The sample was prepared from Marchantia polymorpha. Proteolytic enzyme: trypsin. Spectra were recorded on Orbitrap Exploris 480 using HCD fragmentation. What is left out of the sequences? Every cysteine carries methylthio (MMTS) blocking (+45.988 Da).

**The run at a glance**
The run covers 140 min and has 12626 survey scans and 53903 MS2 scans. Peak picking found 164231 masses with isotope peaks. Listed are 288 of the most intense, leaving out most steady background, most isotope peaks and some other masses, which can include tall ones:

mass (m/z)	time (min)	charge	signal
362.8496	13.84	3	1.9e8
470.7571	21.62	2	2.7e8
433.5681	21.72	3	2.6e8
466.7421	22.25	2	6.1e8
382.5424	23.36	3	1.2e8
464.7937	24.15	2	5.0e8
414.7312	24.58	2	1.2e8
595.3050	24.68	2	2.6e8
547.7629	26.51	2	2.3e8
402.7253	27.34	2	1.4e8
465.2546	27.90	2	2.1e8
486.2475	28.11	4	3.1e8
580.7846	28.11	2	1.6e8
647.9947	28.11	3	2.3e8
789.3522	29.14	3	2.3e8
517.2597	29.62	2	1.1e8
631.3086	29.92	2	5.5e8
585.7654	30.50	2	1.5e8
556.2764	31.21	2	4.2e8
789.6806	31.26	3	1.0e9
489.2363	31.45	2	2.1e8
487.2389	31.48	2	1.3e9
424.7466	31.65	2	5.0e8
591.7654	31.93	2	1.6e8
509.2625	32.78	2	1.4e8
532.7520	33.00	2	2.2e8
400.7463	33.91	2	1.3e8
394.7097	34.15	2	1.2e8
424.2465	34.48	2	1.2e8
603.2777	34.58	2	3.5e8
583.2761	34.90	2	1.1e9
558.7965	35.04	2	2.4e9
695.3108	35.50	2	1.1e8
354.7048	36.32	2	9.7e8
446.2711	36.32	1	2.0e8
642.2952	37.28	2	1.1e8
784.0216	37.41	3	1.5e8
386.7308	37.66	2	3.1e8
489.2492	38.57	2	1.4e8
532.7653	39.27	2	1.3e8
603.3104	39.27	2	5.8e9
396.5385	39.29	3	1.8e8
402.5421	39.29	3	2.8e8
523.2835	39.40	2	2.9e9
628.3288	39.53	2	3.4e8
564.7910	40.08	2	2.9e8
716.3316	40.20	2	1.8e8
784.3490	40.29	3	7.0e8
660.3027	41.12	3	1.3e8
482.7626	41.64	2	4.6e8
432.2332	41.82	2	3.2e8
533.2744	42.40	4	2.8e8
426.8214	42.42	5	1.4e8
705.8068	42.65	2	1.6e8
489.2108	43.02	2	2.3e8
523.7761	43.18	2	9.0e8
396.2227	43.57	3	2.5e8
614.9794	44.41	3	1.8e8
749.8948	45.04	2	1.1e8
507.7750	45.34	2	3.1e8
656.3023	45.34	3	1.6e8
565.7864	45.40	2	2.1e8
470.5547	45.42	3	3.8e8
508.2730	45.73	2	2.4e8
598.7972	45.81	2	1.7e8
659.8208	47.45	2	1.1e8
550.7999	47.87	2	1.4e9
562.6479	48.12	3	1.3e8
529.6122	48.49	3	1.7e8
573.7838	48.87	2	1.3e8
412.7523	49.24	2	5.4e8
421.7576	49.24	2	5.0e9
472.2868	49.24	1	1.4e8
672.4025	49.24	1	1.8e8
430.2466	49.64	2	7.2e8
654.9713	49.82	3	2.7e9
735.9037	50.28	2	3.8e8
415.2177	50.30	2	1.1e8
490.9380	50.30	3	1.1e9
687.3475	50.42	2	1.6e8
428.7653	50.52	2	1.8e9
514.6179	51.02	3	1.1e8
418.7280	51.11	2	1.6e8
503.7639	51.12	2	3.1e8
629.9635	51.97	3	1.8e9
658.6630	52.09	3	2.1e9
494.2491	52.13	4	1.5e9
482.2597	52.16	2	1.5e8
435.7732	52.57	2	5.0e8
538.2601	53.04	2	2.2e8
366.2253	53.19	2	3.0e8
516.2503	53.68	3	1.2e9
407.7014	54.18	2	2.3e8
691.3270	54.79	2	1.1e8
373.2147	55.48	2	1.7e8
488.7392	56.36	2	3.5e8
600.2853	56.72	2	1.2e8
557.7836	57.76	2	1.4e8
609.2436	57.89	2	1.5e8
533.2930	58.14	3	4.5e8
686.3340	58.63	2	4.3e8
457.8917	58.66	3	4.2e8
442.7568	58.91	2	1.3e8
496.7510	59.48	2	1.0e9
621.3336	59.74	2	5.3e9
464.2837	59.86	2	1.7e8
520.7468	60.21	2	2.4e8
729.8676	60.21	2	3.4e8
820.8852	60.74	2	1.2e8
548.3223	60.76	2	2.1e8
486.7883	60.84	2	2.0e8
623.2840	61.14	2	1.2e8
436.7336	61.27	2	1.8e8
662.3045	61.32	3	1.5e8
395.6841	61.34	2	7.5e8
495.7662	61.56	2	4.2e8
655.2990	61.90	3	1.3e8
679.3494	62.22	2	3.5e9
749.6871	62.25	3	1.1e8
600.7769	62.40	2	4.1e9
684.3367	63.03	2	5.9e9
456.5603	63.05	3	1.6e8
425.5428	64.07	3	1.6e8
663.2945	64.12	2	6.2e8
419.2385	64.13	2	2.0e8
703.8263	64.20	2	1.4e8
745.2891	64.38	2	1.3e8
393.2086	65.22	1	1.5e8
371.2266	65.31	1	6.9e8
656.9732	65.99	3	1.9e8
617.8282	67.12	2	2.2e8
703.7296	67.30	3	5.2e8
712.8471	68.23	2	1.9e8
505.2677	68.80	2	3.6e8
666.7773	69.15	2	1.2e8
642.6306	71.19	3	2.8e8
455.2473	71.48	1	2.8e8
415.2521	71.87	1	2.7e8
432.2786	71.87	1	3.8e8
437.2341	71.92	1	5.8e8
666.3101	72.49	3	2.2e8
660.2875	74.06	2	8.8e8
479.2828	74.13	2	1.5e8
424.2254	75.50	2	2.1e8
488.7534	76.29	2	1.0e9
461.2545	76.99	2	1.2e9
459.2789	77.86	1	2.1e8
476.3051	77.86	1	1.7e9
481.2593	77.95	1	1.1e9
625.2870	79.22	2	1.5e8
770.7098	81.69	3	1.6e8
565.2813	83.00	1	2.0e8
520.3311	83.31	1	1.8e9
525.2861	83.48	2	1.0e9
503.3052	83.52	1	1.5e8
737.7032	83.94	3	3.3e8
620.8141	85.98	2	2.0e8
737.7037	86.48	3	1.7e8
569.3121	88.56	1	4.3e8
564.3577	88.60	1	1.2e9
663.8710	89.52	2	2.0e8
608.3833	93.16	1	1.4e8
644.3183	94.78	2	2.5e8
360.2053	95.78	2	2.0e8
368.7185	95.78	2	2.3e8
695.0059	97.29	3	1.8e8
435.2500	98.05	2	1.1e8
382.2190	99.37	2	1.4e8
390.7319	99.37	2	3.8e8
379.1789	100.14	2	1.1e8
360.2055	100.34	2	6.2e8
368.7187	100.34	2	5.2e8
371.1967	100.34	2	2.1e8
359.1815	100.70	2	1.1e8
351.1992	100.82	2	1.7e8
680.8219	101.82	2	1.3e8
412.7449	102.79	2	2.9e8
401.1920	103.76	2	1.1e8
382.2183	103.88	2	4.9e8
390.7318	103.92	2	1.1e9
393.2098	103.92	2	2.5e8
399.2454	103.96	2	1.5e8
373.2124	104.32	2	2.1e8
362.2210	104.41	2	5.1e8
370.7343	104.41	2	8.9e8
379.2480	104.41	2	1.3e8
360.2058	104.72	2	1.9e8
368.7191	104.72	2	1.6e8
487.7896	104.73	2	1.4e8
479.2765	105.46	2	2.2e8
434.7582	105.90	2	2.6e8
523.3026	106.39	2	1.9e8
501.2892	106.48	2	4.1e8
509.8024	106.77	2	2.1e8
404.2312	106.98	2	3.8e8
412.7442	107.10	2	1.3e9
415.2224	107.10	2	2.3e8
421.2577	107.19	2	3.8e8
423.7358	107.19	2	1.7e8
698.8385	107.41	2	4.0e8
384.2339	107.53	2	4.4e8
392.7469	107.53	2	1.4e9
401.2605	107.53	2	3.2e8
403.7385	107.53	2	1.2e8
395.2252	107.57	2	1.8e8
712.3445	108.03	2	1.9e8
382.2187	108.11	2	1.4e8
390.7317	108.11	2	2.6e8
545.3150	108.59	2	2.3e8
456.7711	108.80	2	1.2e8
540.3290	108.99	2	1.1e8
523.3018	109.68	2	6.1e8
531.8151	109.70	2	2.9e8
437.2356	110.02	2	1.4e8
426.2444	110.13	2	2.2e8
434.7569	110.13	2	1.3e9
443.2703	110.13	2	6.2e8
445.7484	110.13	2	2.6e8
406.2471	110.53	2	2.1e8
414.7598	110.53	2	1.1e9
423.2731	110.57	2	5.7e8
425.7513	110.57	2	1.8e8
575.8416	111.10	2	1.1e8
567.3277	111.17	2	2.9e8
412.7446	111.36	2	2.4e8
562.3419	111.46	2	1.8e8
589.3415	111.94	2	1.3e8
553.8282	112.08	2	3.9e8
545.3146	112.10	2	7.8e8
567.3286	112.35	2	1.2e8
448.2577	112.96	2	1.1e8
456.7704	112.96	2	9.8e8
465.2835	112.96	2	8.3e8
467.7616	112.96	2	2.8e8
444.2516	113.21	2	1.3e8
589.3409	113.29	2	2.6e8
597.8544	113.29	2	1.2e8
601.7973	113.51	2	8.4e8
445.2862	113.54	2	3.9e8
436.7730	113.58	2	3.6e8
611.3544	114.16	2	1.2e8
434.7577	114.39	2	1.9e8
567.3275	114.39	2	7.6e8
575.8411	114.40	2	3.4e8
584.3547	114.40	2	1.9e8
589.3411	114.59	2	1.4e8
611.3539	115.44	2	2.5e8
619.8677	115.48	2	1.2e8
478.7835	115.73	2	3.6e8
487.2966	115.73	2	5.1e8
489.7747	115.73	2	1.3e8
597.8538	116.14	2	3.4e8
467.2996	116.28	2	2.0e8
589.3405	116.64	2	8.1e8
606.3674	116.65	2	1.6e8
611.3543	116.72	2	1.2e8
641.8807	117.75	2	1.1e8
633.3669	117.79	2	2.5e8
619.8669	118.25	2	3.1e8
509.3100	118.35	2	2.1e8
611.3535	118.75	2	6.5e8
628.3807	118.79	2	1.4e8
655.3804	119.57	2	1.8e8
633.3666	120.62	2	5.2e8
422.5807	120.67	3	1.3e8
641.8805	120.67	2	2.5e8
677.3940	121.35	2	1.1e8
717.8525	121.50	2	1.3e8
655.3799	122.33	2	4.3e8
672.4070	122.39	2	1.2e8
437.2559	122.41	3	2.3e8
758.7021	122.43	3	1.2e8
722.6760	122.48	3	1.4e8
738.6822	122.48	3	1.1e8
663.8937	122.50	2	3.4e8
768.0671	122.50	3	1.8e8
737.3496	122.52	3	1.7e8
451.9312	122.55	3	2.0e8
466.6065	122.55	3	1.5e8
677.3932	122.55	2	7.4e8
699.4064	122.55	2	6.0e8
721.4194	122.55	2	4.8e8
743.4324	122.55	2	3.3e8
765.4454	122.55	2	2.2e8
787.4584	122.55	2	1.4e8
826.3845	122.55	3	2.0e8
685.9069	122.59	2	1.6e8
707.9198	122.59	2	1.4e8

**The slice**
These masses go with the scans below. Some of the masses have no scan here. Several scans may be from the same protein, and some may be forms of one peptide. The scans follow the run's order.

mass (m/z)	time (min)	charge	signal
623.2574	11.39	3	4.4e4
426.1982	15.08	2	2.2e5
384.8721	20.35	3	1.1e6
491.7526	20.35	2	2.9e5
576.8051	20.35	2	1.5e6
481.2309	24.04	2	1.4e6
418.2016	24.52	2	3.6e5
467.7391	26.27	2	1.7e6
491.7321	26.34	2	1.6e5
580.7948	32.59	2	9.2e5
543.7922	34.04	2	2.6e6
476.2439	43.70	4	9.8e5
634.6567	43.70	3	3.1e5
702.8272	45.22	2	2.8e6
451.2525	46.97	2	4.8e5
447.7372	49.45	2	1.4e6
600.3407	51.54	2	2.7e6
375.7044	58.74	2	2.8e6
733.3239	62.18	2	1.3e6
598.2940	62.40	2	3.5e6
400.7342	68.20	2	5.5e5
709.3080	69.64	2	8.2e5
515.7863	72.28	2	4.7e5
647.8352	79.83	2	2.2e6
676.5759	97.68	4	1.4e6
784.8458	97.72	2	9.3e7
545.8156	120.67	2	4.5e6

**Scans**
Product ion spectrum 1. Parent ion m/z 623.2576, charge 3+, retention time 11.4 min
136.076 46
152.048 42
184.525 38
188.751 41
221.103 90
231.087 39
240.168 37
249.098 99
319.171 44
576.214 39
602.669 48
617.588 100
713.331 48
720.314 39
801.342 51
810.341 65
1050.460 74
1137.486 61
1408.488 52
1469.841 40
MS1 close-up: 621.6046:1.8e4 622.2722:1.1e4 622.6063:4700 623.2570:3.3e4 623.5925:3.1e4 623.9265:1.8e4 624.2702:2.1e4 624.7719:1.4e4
Call: unidentified

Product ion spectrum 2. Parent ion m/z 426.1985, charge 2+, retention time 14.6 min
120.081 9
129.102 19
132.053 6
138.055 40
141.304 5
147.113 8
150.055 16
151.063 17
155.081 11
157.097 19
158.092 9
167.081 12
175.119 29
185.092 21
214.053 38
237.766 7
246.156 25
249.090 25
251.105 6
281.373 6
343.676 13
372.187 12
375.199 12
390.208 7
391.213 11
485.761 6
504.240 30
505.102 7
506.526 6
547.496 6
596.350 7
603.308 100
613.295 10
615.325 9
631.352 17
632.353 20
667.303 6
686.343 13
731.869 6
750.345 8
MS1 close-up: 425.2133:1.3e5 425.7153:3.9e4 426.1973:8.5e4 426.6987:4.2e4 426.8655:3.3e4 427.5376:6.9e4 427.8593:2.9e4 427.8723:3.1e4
Call: TM[+15.9949]VEEAR (very strong)
Source protein: Stomatal closure-related actin-binding protein 1 (AXG93_402s1170, A0A176WCP6)
Peaks accounted for: 603.308 [y5] | 504.240 [y4] | 175.119 [y1] | 249.090 [b2] | 246.156 [y2] | 185.092 [b2-CH4SO] | 686.343 [y6-CH4SO] | 375.199 [y3] | 158.092 [y1-NH3] | 750.345 [y6]

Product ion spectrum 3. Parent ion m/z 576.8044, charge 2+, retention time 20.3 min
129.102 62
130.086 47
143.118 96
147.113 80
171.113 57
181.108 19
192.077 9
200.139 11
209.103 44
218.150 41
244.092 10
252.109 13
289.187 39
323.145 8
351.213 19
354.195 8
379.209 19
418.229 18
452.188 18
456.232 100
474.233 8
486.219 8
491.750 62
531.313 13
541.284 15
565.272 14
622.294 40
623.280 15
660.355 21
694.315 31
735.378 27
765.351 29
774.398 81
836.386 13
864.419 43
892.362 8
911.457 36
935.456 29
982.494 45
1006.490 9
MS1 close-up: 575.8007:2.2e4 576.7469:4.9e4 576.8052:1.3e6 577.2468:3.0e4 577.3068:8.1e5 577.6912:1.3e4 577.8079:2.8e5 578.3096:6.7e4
Call: AVAHNEIEAAK (very strong)
Source protein: Stomatal closure-related actin-binding protein 1 (AXG93_402s1170, A0A176WCP6)
Peaks accounted for: 456.232 [y8++] | 143.118 [a2] | 774.398 [y7] | 147.113 [y1] | 129.102 [y1-H2O] | 491.750 [y9++] | 171.113 [b2] | 130.086 [y1-NH3] | 982.494 [y9] | 209.103 [internal AH] | 864.419 [b8] | 218.150 [y2] | 622.294 [b6] | 289.187 [y3] | 911.457 [y8] | 935.456 [b9] | 735.378 [b7] | 660.355 [y6] | 379.209 [b4] | 181.108 [internal AH-CO] | 351.213 [a4] | 452.188 [internal AHNE] | 418.229 [y4] | 541.284 [y10++] | 252.109 [internal HN] | 531.313 [y5] | 200.139 [y2-H2O] | 244.092 [internal NE] | 1006.490 [b10] | 323.145 [internal AHN] | 486.219 [internal NEIE]

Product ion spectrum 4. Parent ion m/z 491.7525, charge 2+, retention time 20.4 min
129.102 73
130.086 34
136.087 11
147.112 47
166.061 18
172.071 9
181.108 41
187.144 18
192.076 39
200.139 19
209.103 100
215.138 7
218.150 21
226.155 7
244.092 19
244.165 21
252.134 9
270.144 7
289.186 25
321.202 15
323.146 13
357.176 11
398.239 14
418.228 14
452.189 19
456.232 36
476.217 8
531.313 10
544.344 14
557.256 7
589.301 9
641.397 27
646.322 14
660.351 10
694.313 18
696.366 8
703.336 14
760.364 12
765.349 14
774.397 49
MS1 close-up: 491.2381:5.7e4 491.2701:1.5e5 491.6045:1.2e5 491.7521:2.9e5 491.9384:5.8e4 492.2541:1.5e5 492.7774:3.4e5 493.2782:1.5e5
Compared with scan 3, this peptide measures about 170.10 Da lighter. The two peak together, so the shorter may have broken off the longer in the ion source. The peaks in common include that scan's y1, y2, y3, y4, y5, y6, y7 and y8++. Shifted by that mass: that scan's b4 to 209.103 (b2 here), b6 to 452.189 (b4 here), b8 to 694.313 (b6 here), b9 to 765.349 (b7 here).
Call: AHNEIEAAK (very strong)
Source protein: Stomatal closure-related actin-binding protein 1 (AXG93_402s1170, A0A176WCP6)
Peaks accounted for: 209.103 [b2] | 129.102 [y1-H2O] | 774.397 [y7] | 147.112 [y1] | 181.108 [a2] | 456.232 [y8++] | 130.086 [y1-NH3] | 289.186 [y3] | 218.150 [y2] | 452.189 [b4] | 244.092 [internal NE] | 200.139 [y2-H2O] | 694.313 [b6] | 765.349 [b7] | 418.228 [y4] | 323.146 [b3] | 357.176 [internal NEI] | 660.351 [y6] | 531.313 [y5]

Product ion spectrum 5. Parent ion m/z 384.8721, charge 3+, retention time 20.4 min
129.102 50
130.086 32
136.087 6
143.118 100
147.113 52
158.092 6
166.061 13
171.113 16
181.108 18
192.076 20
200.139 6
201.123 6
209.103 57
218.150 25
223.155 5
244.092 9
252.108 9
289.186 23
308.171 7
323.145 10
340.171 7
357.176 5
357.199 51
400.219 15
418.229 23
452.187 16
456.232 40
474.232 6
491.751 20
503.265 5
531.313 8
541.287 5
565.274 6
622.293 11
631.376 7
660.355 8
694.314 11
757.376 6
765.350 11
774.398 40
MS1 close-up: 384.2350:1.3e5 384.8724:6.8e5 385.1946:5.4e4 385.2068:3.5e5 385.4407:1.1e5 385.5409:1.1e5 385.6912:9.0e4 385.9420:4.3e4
Same neutral mass as scan 3, in a different charge state and at about the same time. Recurring here: scan 3's y3, y4, y5, y6, y7, y8++, y9++ and y10++.
Call: AVAHNEIEAAK (very strong)
Source protein: Stomatal closure-related actin-binding protein 1 (AXG93_402s1170, A0A176WCP6)
Peaks accounted for: 143.118 [a2] | 209.103 [internal AH] | 147.113 [y1] | 129.102 [y1-H2O] | 774.398 [y7] | 456.232 [y8++] | 130.086 [y1-NH3] | 218.150 [y2] | 418.229 [y4] | 289.186 [y3] | 491.751 [y9++] | 181.108 [internal AH-CO] | 171.113 [b2] | 452.187 [internal AHNE] | 400.219 [y4-H2O] | 622.293 [b6] | 323.145 [internal AHN] | 252.108 [internal HN] | 244.092 [internal NE] | 660.355 [y6] | 531.313 [y5] | 308.171 [internal VAH] | 201.123 [y2-NH3] | 200.139 [y2-H2O] | 757.376 [y7-NH3] | 357.176 [internal NEI] | 541.287 [y10++]

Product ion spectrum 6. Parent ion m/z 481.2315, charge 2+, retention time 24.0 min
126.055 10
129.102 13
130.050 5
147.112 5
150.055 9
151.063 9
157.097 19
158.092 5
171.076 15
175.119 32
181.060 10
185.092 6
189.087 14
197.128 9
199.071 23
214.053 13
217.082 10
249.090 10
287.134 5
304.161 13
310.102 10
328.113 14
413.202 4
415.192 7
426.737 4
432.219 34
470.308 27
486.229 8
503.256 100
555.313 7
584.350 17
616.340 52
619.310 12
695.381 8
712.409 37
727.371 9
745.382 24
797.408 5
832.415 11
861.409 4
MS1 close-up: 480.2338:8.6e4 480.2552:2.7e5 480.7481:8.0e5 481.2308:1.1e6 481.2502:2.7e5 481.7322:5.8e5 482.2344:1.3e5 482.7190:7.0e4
Call: ESELAQER (very strong)
Source protein: Stomatal closure-related actin-binding protein 1 (AXG93_402s1170, A0A176WCP6)
Peaks accounted for: 503.256 [y4] | 616.340 [y5] | 432.219 [y3] | 175.119 [y1] | 745.382 [y6] | 199.071 [b2-H2O] | 189.087 [a2] | 328.113 [b3-H2O] | 304.161 [y2] | 832.415 [y7] | 217.082 [b2] | 727.371 [y6-H2O] | 486.229 [y4-NH3] | 415.192 [y3-NH3] | 158.092 [y1-NH3] | 287.134 [y2-NH3]

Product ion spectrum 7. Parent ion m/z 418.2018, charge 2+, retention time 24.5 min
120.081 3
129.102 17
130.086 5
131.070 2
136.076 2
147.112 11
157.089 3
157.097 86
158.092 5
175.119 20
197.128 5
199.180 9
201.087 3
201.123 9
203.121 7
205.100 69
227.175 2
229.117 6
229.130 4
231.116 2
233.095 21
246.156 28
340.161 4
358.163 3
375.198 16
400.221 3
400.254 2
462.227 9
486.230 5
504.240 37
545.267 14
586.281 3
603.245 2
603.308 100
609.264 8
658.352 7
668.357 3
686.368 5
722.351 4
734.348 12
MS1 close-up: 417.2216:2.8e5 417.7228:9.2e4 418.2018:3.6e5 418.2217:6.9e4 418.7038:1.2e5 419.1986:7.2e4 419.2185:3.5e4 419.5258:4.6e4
Relative to scan 2, this peptide measures about 15.99 Da lighter. Shared peaks include that scan's y1, y2, y3, y4 and y5. Moved by the same mass: that scan's b2 to 233.095, y6 to 734.348.
Call: TMVEEAR (very strong)
Source protein: Stomatal closure-related actin-binding protein 1 (AXG93_402s1170, A0A176WCP6)
Peaks accounted for: 603.308 [y5] | 205.100 [a2] | 504.240 [y4] | 246.156 [y2] | 233.095 [b2] | 175.119 [y1] | 375.198 [y3] | 734.348 [y6] | 201.123 [internal VE-CO] | 203.121 [internal MV-CO] | 229.117 [internal VE] | 158.092 [y1-NH3] | 486.230 [y4-H2O] | 229.130 [y2-NH3] | 358.163 [internal VEE] | 201.087 [internal EA] | 586.281 [y5-NH3] | 231.116 [internal MV]

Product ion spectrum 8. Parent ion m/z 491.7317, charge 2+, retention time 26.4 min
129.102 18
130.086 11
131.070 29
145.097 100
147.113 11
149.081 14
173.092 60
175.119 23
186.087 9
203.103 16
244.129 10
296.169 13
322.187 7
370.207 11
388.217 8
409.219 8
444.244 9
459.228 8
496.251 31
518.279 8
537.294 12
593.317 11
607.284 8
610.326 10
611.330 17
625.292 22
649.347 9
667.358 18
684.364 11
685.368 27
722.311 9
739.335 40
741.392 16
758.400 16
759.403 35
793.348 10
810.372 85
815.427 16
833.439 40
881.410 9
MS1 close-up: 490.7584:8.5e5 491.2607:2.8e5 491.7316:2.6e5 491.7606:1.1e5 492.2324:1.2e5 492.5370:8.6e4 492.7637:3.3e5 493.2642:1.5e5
Call: TAANESSFR (very strong)
Source protein: non-specific serine/threonine protein kinase (Mp_1g09960, A0AAF6ANG7)
Peaks accounted for: 145.097 [a2] | 810.372 [y7] | 173.092 [b2] | 739.335 [y6] | 496.251 [y4] | 175.119 [y1] | 625.292 [y5] | 793.348 [y7-NH3] | 244.129 [b3] | 186.087 [internal AN] | 881.410 [y8] | 722.311 [y6-NH3] | 409.219 [y3] | 607.284 [y5-H2O] | 322.187 [y2]

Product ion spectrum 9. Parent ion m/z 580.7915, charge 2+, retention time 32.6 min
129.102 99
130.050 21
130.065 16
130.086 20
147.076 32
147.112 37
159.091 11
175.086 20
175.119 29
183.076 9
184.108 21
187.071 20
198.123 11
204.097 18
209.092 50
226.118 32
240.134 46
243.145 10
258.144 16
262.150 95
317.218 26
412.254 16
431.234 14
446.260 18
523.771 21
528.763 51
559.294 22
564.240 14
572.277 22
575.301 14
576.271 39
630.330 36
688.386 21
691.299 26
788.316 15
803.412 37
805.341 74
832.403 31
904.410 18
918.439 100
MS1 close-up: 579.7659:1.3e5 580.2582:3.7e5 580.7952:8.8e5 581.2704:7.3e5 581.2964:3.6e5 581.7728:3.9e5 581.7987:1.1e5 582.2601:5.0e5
Call: NKDDIEEGLK (very strong)
Source protein: Stomatal closure-related actin-binding protein 1 (AXG93_402s1170, A0A176WCP6)
Peaks accounted for: 918.439 [y8] | 129.102 [y1-H2O] | 803.412 [y7] | 147.112 [y1] | 226.118 [b2-NH3] | 317.218 [y3] | 572.277 [parent-NH3++] | 688.386 [y6] | 523.771 [y9++] | 130.086 [y1-NH3] | 446.260 [y4] | 575.301 [y5] | 243.145 [b2]

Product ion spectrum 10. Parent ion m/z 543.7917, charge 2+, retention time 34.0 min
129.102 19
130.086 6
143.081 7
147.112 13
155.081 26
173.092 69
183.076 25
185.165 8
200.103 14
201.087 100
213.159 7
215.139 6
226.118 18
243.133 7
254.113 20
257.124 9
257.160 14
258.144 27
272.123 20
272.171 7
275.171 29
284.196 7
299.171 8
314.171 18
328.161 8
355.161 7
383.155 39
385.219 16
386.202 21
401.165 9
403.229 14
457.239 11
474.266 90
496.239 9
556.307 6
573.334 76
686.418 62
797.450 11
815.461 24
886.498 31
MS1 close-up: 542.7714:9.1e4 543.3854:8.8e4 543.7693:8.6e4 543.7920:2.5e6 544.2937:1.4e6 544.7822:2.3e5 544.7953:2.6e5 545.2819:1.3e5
Call: EAAELVAQQK (very strong)
Source protein: Stomatal closure-related actin-binding protein 1 (AXG93_402s1170, A0A176WCP6)
Peaks accounted for: 201.087 [b2] | 474.266 [y4] | 573.334 [y5] | 173.092 [a2] | 686.418 [y6] | 383.155 [b4-H2O] | 886.498 [y8] | 275.171 [y2] | 258.144 [y2-NH3] | 183.076 [b2-H2O] | 815.461 [y7] | 386.202 [y3-NH3] | 272.123 [b3] | 254.113 [b3-H2O] | 129.102 [y1-H2O] | 314.171 [internal AEL] | 385.219 [y3-H2O] | 200.103 [internal AQ] | 257.160 [y2-H2O] | 403.229 [y3] | 147.112 [y1] | 797.450 [y7-H2O] | 457.239 [y4-NH3] | 257.124 [internal QQ] | 496.239 [b5-H2O] | 401.165 [b4] | 185.165 [internal LV-CO] | 328.161 [internal AQQ] | 299.171 [internal VAQ] | 243.133 [internal EL] | 143.081 [internal AA] | 284.196 [internal LVA] | 213.159 [internal LV] | 556.307 [y5-NH3] | 130.086 [y1-NH3] | 215.139 [internal EL-CO]

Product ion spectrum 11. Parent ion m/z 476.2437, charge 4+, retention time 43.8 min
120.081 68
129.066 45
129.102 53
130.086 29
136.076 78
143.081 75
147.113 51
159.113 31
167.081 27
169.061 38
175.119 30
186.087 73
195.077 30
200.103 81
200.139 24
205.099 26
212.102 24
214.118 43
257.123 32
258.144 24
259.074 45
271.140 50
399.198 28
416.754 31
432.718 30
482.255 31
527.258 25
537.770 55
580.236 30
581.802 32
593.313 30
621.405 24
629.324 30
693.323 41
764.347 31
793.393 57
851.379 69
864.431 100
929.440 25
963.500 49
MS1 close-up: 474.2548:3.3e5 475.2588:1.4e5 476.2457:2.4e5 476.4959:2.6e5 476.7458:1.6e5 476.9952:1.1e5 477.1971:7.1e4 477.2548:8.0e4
Call: GQAAAQAAAAQVAAEHATHK (very strong)
Source protein: Stomatal closure-related actin-binding protein 1 (AXG93_402s1170, A0A176WCP6)
Peaks accounted for: 864.431 [y8] | 186.087 [b2] | 793.393 [y7] | 537.770 [y10-NH3++] | 129.102 [y1-H2O] | 147.113 [y1] | 271.140 [internal QAA] | 963.500 [y9] | 214.118 [internal AAA] | 169.061 [b2-NH3] | 257.123 [b3] | 581.802 [y11++] | 482.255 [y9++] | 432.718 [y8++] | 593.313 [y5] | 130.086 [y1-NH3] | 399.198 [b5] | 527.258 [b6]

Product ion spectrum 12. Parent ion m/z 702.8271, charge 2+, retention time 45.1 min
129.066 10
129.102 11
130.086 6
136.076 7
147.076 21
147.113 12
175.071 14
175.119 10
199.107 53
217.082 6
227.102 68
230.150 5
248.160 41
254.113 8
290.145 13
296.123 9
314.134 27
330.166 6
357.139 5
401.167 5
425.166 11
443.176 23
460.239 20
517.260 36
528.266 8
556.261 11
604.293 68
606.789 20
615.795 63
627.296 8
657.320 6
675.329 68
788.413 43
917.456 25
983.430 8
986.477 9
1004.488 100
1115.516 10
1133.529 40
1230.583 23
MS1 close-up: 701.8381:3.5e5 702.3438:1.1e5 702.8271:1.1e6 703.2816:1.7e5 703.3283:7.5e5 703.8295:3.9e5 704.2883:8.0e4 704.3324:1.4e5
Call: SSPESELASGPDTK (very strong)
Source protein: Protein kinase domain-containing protein (Mp_7g09940, A0AAF6BXX8)
Peaks accounted for: 1004.488 [y10] | 604.293 [y6] | 675.329 [y7] | 227.102 [internal PE] | 615.795 [y12++] | 199.107 [internal PE-CO] | 788.413 [y8] | 248.160 [y2] | 1133.529 [y11] | 517.260 [y5] | 314.134 [internal SPE] | 917.456 [y9] | 1230.583 [y12] | 443.176 [internal PESE] | 147.076 [a2] | 606.789 [y12-H2O++] | 460.239 [y4] | 175.071 [b2] | 147.113 [y1] | 556.261 [internal PESEL] | 129.102 [y1-H2O] | 1115.516 [y11-H2O] | 296.123 [internal SPE-H2O] | 986.477 [y10-H2O] | 254.113 [b3-H2O] | 627.296 [internal PESELA] | 130.086 [y1-NH3] | 217.082 [internal ES] | 330.166 [internal SEL] | 657.320 [y7-H2O] | 230.150 [y2-H2O] | 401.167 [b4] | 357.139 [internal SGPD]

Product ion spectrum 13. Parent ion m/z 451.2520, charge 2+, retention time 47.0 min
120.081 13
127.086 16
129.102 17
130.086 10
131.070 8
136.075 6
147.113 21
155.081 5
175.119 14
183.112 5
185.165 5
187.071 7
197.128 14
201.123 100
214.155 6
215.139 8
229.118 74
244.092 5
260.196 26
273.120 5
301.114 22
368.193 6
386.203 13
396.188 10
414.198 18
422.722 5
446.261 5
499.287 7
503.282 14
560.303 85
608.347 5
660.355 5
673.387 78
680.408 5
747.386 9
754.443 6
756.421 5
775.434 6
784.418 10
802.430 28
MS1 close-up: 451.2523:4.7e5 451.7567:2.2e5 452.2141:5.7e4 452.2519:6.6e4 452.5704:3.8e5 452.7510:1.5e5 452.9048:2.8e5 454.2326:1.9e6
Call: VEIGGGELK (very strong)
Source protein: Uncharacterized protein (AXG93_1953s1440, A0A176VQJ9)
Peaks accounted for: 201.123 [a2] | 560.303 [y6] | 673.387 [y7] | 229.118 [b2] | 802.430 [y8] | 260.196 [y2] | 301.114 [internal GGGE] | 147.113 [y1] | 129.102 [y1-H2O] | 503.282 [y5] | 784.418 [y8-H2O] | 130.086 [y1-NH3] | 187.071 [internal GE] | 446.261 [y4] | 244.092 [internal GGE]

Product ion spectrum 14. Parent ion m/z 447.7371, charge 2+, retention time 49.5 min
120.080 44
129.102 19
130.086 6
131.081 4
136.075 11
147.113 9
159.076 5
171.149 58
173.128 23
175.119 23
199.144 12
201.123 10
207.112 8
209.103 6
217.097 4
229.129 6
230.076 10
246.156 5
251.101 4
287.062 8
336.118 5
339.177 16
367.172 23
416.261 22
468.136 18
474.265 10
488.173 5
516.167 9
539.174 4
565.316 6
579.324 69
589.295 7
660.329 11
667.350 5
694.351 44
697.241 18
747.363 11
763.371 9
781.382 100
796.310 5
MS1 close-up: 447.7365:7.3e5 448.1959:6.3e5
Call: ISDYGLAR (very strong)
Source protein: Protein kinase domain-containing protein (Mp_7g09940, A0AAF6BXX8)
Peaks accounted for: 781.382 [y7] | 579.324 [y5] | 694.351 [y6] | 175.119 [y1] | 173.128 [a2] | 416.261 [y4] | 136.075 [Y immonium] | 201.123 [b2] | 763.371 [y7-H2O] | 229.129 [y2-NH3] | 246.156 [y2] | 336.118 [internal DYG]

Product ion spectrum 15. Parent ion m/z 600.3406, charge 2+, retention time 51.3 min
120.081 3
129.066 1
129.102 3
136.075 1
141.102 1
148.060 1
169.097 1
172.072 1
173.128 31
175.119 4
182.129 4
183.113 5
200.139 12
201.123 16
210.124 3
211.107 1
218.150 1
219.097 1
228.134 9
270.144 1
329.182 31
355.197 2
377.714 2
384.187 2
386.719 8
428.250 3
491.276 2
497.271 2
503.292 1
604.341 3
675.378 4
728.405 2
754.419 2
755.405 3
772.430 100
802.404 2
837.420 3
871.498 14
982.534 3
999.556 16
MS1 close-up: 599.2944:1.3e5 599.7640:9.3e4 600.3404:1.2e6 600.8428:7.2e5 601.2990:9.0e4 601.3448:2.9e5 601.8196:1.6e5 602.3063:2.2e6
Call: TVQVPATNITR (very strong)
Source protein: Small ribosomal subunit protein uS8c (rps8, P06362)
Peaks accounted for: 772.430 [y7] | 173.128 [a2] | 329.182 [b3] | 999.556 [y9] | 201.123 [b2] | 871.498 [y8] | 200.139 [internal VQ-CO] | 228.134 [internal VQ] | 386.719 [y7++] | 183.113 [b2-H2O] | 175.119 [y1] | 675.378 [y6] | 755.405 [y7-NH3] | 604.341 [y5] | 428.250 [b4] | 982.534 [y9-NH3] | 377.714 [y7-H2O++] | 497.271 [internal PATNI] | 384.187 [internal PATN] | 491.276 [y9-H2O++] | 754.419 [y7-H2O] | 169.097 [internal PA] | 503.292 [y4] | 141.102 [internal PA-CO] | 270.144 [internal PAT]

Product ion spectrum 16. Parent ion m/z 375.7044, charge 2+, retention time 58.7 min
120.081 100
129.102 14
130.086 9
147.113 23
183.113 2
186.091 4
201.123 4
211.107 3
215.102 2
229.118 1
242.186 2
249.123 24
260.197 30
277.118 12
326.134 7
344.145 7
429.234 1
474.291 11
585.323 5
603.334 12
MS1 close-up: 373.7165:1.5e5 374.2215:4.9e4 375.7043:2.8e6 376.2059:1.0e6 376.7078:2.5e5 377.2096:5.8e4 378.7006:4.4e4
Call: no peptide assigned

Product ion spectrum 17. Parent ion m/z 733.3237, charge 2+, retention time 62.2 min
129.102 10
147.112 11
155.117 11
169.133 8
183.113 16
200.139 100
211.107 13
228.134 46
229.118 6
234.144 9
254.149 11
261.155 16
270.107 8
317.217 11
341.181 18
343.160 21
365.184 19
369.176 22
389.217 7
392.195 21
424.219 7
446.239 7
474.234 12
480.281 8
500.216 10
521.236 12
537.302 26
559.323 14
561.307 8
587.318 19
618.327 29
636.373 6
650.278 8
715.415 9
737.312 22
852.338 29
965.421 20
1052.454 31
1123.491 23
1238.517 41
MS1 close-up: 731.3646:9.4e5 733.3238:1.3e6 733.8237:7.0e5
Call: NLDASLDSEEMGGK (very strong)
Source protein: Protein kinase domain-containing protein (Mp_7g09940, A0AAF6BXX8)
Peaks accounted for: 200.139 [a2] | 228.134 [b2] | 1238.517 [y12] | 1052.454 [y10] | 852.338 [y8] | 1123.491 [y11] | 737.312 [y7] | 343.160 [b3] | 392.195 [y4] | 965.421 [y9] | 261.155 [y3] | 211.107 [b2-NH3] | 521.236 [y5] | 147.112 [y1] | 129.102 [y1-H2O] | 650.278 [y6] | 229.118 [internal LD]

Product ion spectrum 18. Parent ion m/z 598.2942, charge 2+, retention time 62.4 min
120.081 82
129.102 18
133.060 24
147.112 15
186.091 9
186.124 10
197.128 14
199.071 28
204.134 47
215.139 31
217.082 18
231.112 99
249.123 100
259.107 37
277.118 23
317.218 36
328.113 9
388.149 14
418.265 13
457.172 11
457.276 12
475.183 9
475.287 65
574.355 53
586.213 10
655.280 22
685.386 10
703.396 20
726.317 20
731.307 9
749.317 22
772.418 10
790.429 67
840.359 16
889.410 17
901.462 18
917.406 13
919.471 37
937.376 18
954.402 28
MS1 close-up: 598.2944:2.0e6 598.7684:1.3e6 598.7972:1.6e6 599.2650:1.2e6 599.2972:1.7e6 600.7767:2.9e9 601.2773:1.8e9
Call: EFESEVGTLGK (very strong)
Source protein: Protein kinase domain-containing protein (Mp_7g09940, A0AAF6BXX8)
Peaks accounted for: 249.123 [a2] | 120.081 [F immonium] | 790.429 [y8] | 475.287 [y5] | 574.355 [y6] | 204.134 [y2] | 259.107 [b2-H2O] | 919.471 [y9] | 317.218 [y3] | 215.139 [internal TL] | 199.071 [internal ES-H2O] | 277.118 [b2] | 703.396 [y7] | 129.102 [y1-H2O] | 217.082 [internal ES] | 901.462 [y9-H2O] | 147.112 [y1] | 197.128 [internal TL-H2O] | 388.149 [b3-H2O] | 418.265 [y4] | 457.276 [y5-H2O] | 186.124 [y2-H2O] | 772.418 [y8-H2O] | 685.386 [y7-H2O] | 475.183 [b4-H2O]

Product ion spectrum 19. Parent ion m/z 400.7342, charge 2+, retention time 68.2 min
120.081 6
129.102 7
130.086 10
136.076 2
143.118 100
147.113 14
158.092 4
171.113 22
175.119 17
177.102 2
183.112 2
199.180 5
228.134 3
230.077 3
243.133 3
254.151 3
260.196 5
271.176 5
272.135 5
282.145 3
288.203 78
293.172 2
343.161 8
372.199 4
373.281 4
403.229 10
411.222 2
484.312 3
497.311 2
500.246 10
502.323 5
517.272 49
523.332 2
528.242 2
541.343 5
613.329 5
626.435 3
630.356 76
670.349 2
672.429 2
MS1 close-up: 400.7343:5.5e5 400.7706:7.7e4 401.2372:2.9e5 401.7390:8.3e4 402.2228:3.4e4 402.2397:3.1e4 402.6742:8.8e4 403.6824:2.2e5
Call: GLLNDLR (strong)
Source protein: Stomatal closure-related actin-binding protein 1 (AXG93_402s1170, A0A176WCP6)
Peaks accounted for: 143.118 [a2] | 288.203 [y2] | 630.356 [y5] | 517.272 [y4] | 171.113 [b2] | 175.119 [y1] | 500.246 [y4-NH3] | 403.229 [y3] | 343.161 [internal LND] | 271.176 [y2-NH3] | 613.329 [y5-NH3] | 158.092 [y1-NH3] | 228.134 [internal LN] | 230.077 [internal ND]

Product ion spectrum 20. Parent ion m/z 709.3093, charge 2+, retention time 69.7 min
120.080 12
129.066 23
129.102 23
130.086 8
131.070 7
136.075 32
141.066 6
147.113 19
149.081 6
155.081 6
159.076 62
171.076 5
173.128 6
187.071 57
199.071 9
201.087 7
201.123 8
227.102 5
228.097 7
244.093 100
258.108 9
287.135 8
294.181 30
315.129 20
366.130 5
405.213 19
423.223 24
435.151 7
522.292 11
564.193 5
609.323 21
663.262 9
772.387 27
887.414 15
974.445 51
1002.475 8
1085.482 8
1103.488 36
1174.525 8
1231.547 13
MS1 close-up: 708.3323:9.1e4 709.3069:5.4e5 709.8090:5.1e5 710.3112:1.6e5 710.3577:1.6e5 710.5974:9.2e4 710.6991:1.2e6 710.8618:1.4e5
Call: DAGAESDYSVEFK (very strong)
Source protein: Uncharacterized protein (AXG93_4201s1100, A0A176WCE9)
Peaks accounted for: 244.093 [b3] | 159.076 [a2] | 187.071 [b2] | 974.445 [y8] | 1103.488 [y9] | 136.075 [Y immonium] | 294.181 [y2] | 772.387 [y6] | 423.223 [y3] | 129.066 [internal AG] | 129.102 [y1-H2O] | 609.323 [y5] | 315.129 [b4] | 147.113 [y1] | 405.213 [y3-H2O] | 887.414 [y7] | 1231.547 [y11] | 120.080 [F immonium] | 522.292 [y4] | 258.108 [internal GAE] | 130.086 [y1-NH3] | 1174.525 [y10] | 1085.482 [y9-H2O] | 287.135 [a4] | 201.087 [internal AE] | 366.130 [internal SDY]

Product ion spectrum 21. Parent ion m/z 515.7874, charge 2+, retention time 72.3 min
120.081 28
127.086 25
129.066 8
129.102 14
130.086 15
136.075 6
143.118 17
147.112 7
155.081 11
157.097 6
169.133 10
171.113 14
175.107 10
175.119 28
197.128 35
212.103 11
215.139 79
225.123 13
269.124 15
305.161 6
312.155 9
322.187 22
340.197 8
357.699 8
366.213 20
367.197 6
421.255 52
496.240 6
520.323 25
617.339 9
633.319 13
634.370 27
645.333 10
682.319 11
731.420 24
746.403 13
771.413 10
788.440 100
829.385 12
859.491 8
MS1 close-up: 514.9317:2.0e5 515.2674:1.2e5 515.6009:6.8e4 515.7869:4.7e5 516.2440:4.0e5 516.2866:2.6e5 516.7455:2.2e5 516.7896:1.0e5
Call: EIGPNVVFR (very strong)
Source protein: Uncharacterized protein (AXG93_1953s1440, A0A176VQJ9)
Peaks accounted for: 788.440 [y7] | 215.139 [a2] | 421.255 [y3] | 120.081 [F immonium] | 175.119 [y1] | 634.370 [y5] | 127.086 [internal GP-CO] | 520.323 [y4] | 731.420 [y6] | 322.187 [y2] | 366.213 [y6++] | 143.118 [internal IG-CO] | 269.124 [internal GPN] | 171.113 [internal IG] | 225.123 [b2-H2O] | 155.081 [internal GP] | 212.103 [internal PN] | 771.413 [y7-NH3] | 617.339 [y5-NH3] | 357.699 [y6-NH3++] | 305.161 [y2-NH3]

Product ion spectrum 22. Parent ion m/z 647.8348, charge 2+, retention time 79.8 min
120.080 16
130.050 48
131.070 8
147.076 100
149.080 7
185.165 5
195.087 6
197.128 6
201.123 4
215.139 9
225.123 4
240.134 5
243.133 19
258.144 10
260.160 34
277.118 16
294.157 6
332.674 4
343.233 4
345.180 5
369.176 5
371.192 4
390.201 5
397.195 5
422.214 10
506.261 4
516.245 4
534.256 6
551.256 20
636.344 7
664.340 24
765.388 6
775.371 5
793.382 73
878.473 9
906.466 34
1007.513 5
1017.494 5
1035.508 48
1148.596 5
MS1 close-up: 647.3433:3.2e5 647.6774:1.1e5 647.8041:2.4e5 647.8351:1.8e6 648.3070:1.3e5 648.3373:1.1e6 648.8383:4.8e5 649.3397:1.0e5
Call: none found

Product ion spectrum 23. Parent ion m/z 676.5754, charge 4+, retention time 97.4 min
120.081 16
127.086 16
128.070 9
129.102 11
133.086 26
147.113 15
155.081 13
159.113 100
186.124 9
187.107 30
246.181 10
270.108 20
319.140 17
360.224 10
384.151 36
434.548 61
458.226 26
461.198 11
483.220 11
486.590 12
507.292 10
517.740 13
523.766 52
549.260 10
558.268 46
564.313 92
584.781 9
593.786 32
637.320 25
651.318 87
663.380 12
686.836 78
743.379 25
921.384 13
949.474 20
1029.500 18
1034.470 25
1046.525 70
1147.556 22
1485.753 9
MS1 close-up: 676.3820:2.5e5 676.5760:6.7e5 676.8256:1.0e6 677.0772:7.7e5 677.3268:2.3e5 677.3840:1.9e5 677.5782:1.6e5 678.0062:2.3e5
Call: unassigned

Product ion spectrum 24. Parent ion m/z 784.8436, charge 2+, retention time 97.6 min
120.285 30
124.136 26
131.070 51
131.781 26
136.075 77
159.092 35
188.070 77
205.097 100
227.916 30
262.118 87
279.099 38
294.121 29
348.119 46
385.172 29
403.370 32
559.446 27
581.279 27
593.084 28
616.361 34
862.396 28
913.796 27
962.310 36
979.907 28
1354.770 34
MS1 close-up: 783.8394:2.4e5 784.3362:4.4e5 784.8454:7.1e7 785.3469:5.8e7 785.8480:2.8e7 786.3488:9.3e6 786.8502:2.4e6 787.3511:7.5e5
Call: no confident match

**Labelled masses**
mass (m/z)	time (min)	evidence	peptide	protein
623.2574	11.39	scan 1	unknown	-
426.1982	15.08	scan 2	TM[+15.9949]VEEAR	Stomatal closure-related actin-binding protein 1 (A0A176WCP6)
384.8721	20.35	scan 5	AVAHNEIEAAK	Stomatal closure-related actin-binding protein 1 (A0A176WCP6)
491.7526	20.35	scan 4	AHNEIEAAK	Stomatal closure-related actin-binding protein 1 (A0A176WCP6)
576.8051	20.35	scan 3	AVAHNEIEAAK	Stomatal closure-related actin-binding protein 1 (A0A176WCP6)
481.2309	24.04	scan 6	ESELAQER	Stomatal closure-related actin-binding protein 1 (A0A176WCP6)
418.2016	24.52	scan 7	TMVEEAR	Stomatal closure-related actin-binding protein 1 (A0A176WCP6)
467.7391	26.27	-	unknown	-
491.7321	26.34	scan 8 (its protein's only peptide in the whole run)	TAANESSFR	non-specific serine/threonine protein kinase (A0AAF6ANG7) (rests on one peptide)
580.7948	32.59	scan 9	NKDDIEEGLK	Stomatal closure-related actin-binding protein 1 (A0A176WCP6)
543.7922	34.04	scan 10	EAAELVAQQK	Stomatal closure-related actin-binding protein 1 (A0A176WCP6)
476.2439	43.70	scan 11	GQAAAQAAAAQVAAEHATHK	Stomatal closure-related actin-binding protein 1 (A0A176WCP6)
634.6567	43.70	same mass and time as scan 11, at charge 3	GQAAAQAAAAQVAAEHATHK	Stomatal closure-related actin-binding protein 1 (A0A176WCP6)
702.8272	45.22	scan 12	SSPESELASGPDTK	Protein kinase domain-containing protein (A0AAF6BXX8)
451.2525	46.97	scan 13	VEIGGGELK	Uncharacterized protein (A0A176VQJ9)
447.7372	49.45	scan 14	ISDYGLAR	Protein kinase domain-containing protein (A0AAF6BXX8)
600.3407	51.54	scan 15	TVQVPATNITR	rps8
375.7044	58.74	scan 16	unknown	-
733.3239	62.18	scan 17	NLDASLDSEEMGGK	Protein kinase domain-containing protein (A0AAF6BXX8)
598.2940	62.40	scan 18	EFESEVGTLGK	Protein kinase domain-containing protein (A0AAF6BXX8)
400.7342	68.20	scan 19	GLLNDLR	Stomatal closure-related actin-binding protein 1 (A0A176WCP6)
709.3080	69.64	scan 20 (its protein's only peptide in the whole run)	DAGAESDYSVEFK	Uncharacterized protein (A0A176WCE9) (rests on one peptide)
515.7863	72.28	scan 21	EIGPNVVFR	Uncharacterized protein (A0A176VQJ9)
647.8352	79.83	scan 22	unknown	-
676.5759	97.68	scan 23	unknown	-
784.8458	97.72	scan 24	unknown	-
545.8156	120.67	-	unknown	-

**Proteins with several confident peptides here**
- Scans 2, 3, 4, 5, 6, 7, 9, 10, 11 and 19: 8 peptides of Stomatal closure-related actin-binding protein 1 (AXG93_402s1170, A0A176WCP6). These scans cover residues 43-52, 66-85, 104-110, 117-126, 139-146 and 165-182 of its 487 residues.
- Scans 12, 14, 17 and 18: 4 peptides of Protein kinase domain-containing protein (Mp_7g09940, A0AAF6BXX8). These scans cover residues 537-550, 607-617, 707-714 and 848-861 of its 862 residues.
- Scans 13 and 21: 2 peptides of Uncharacterized protein (AXG93_1953s1440, A0A176VQJ9). These scans cover residues 88-96 and 133-141 of its 308 residues.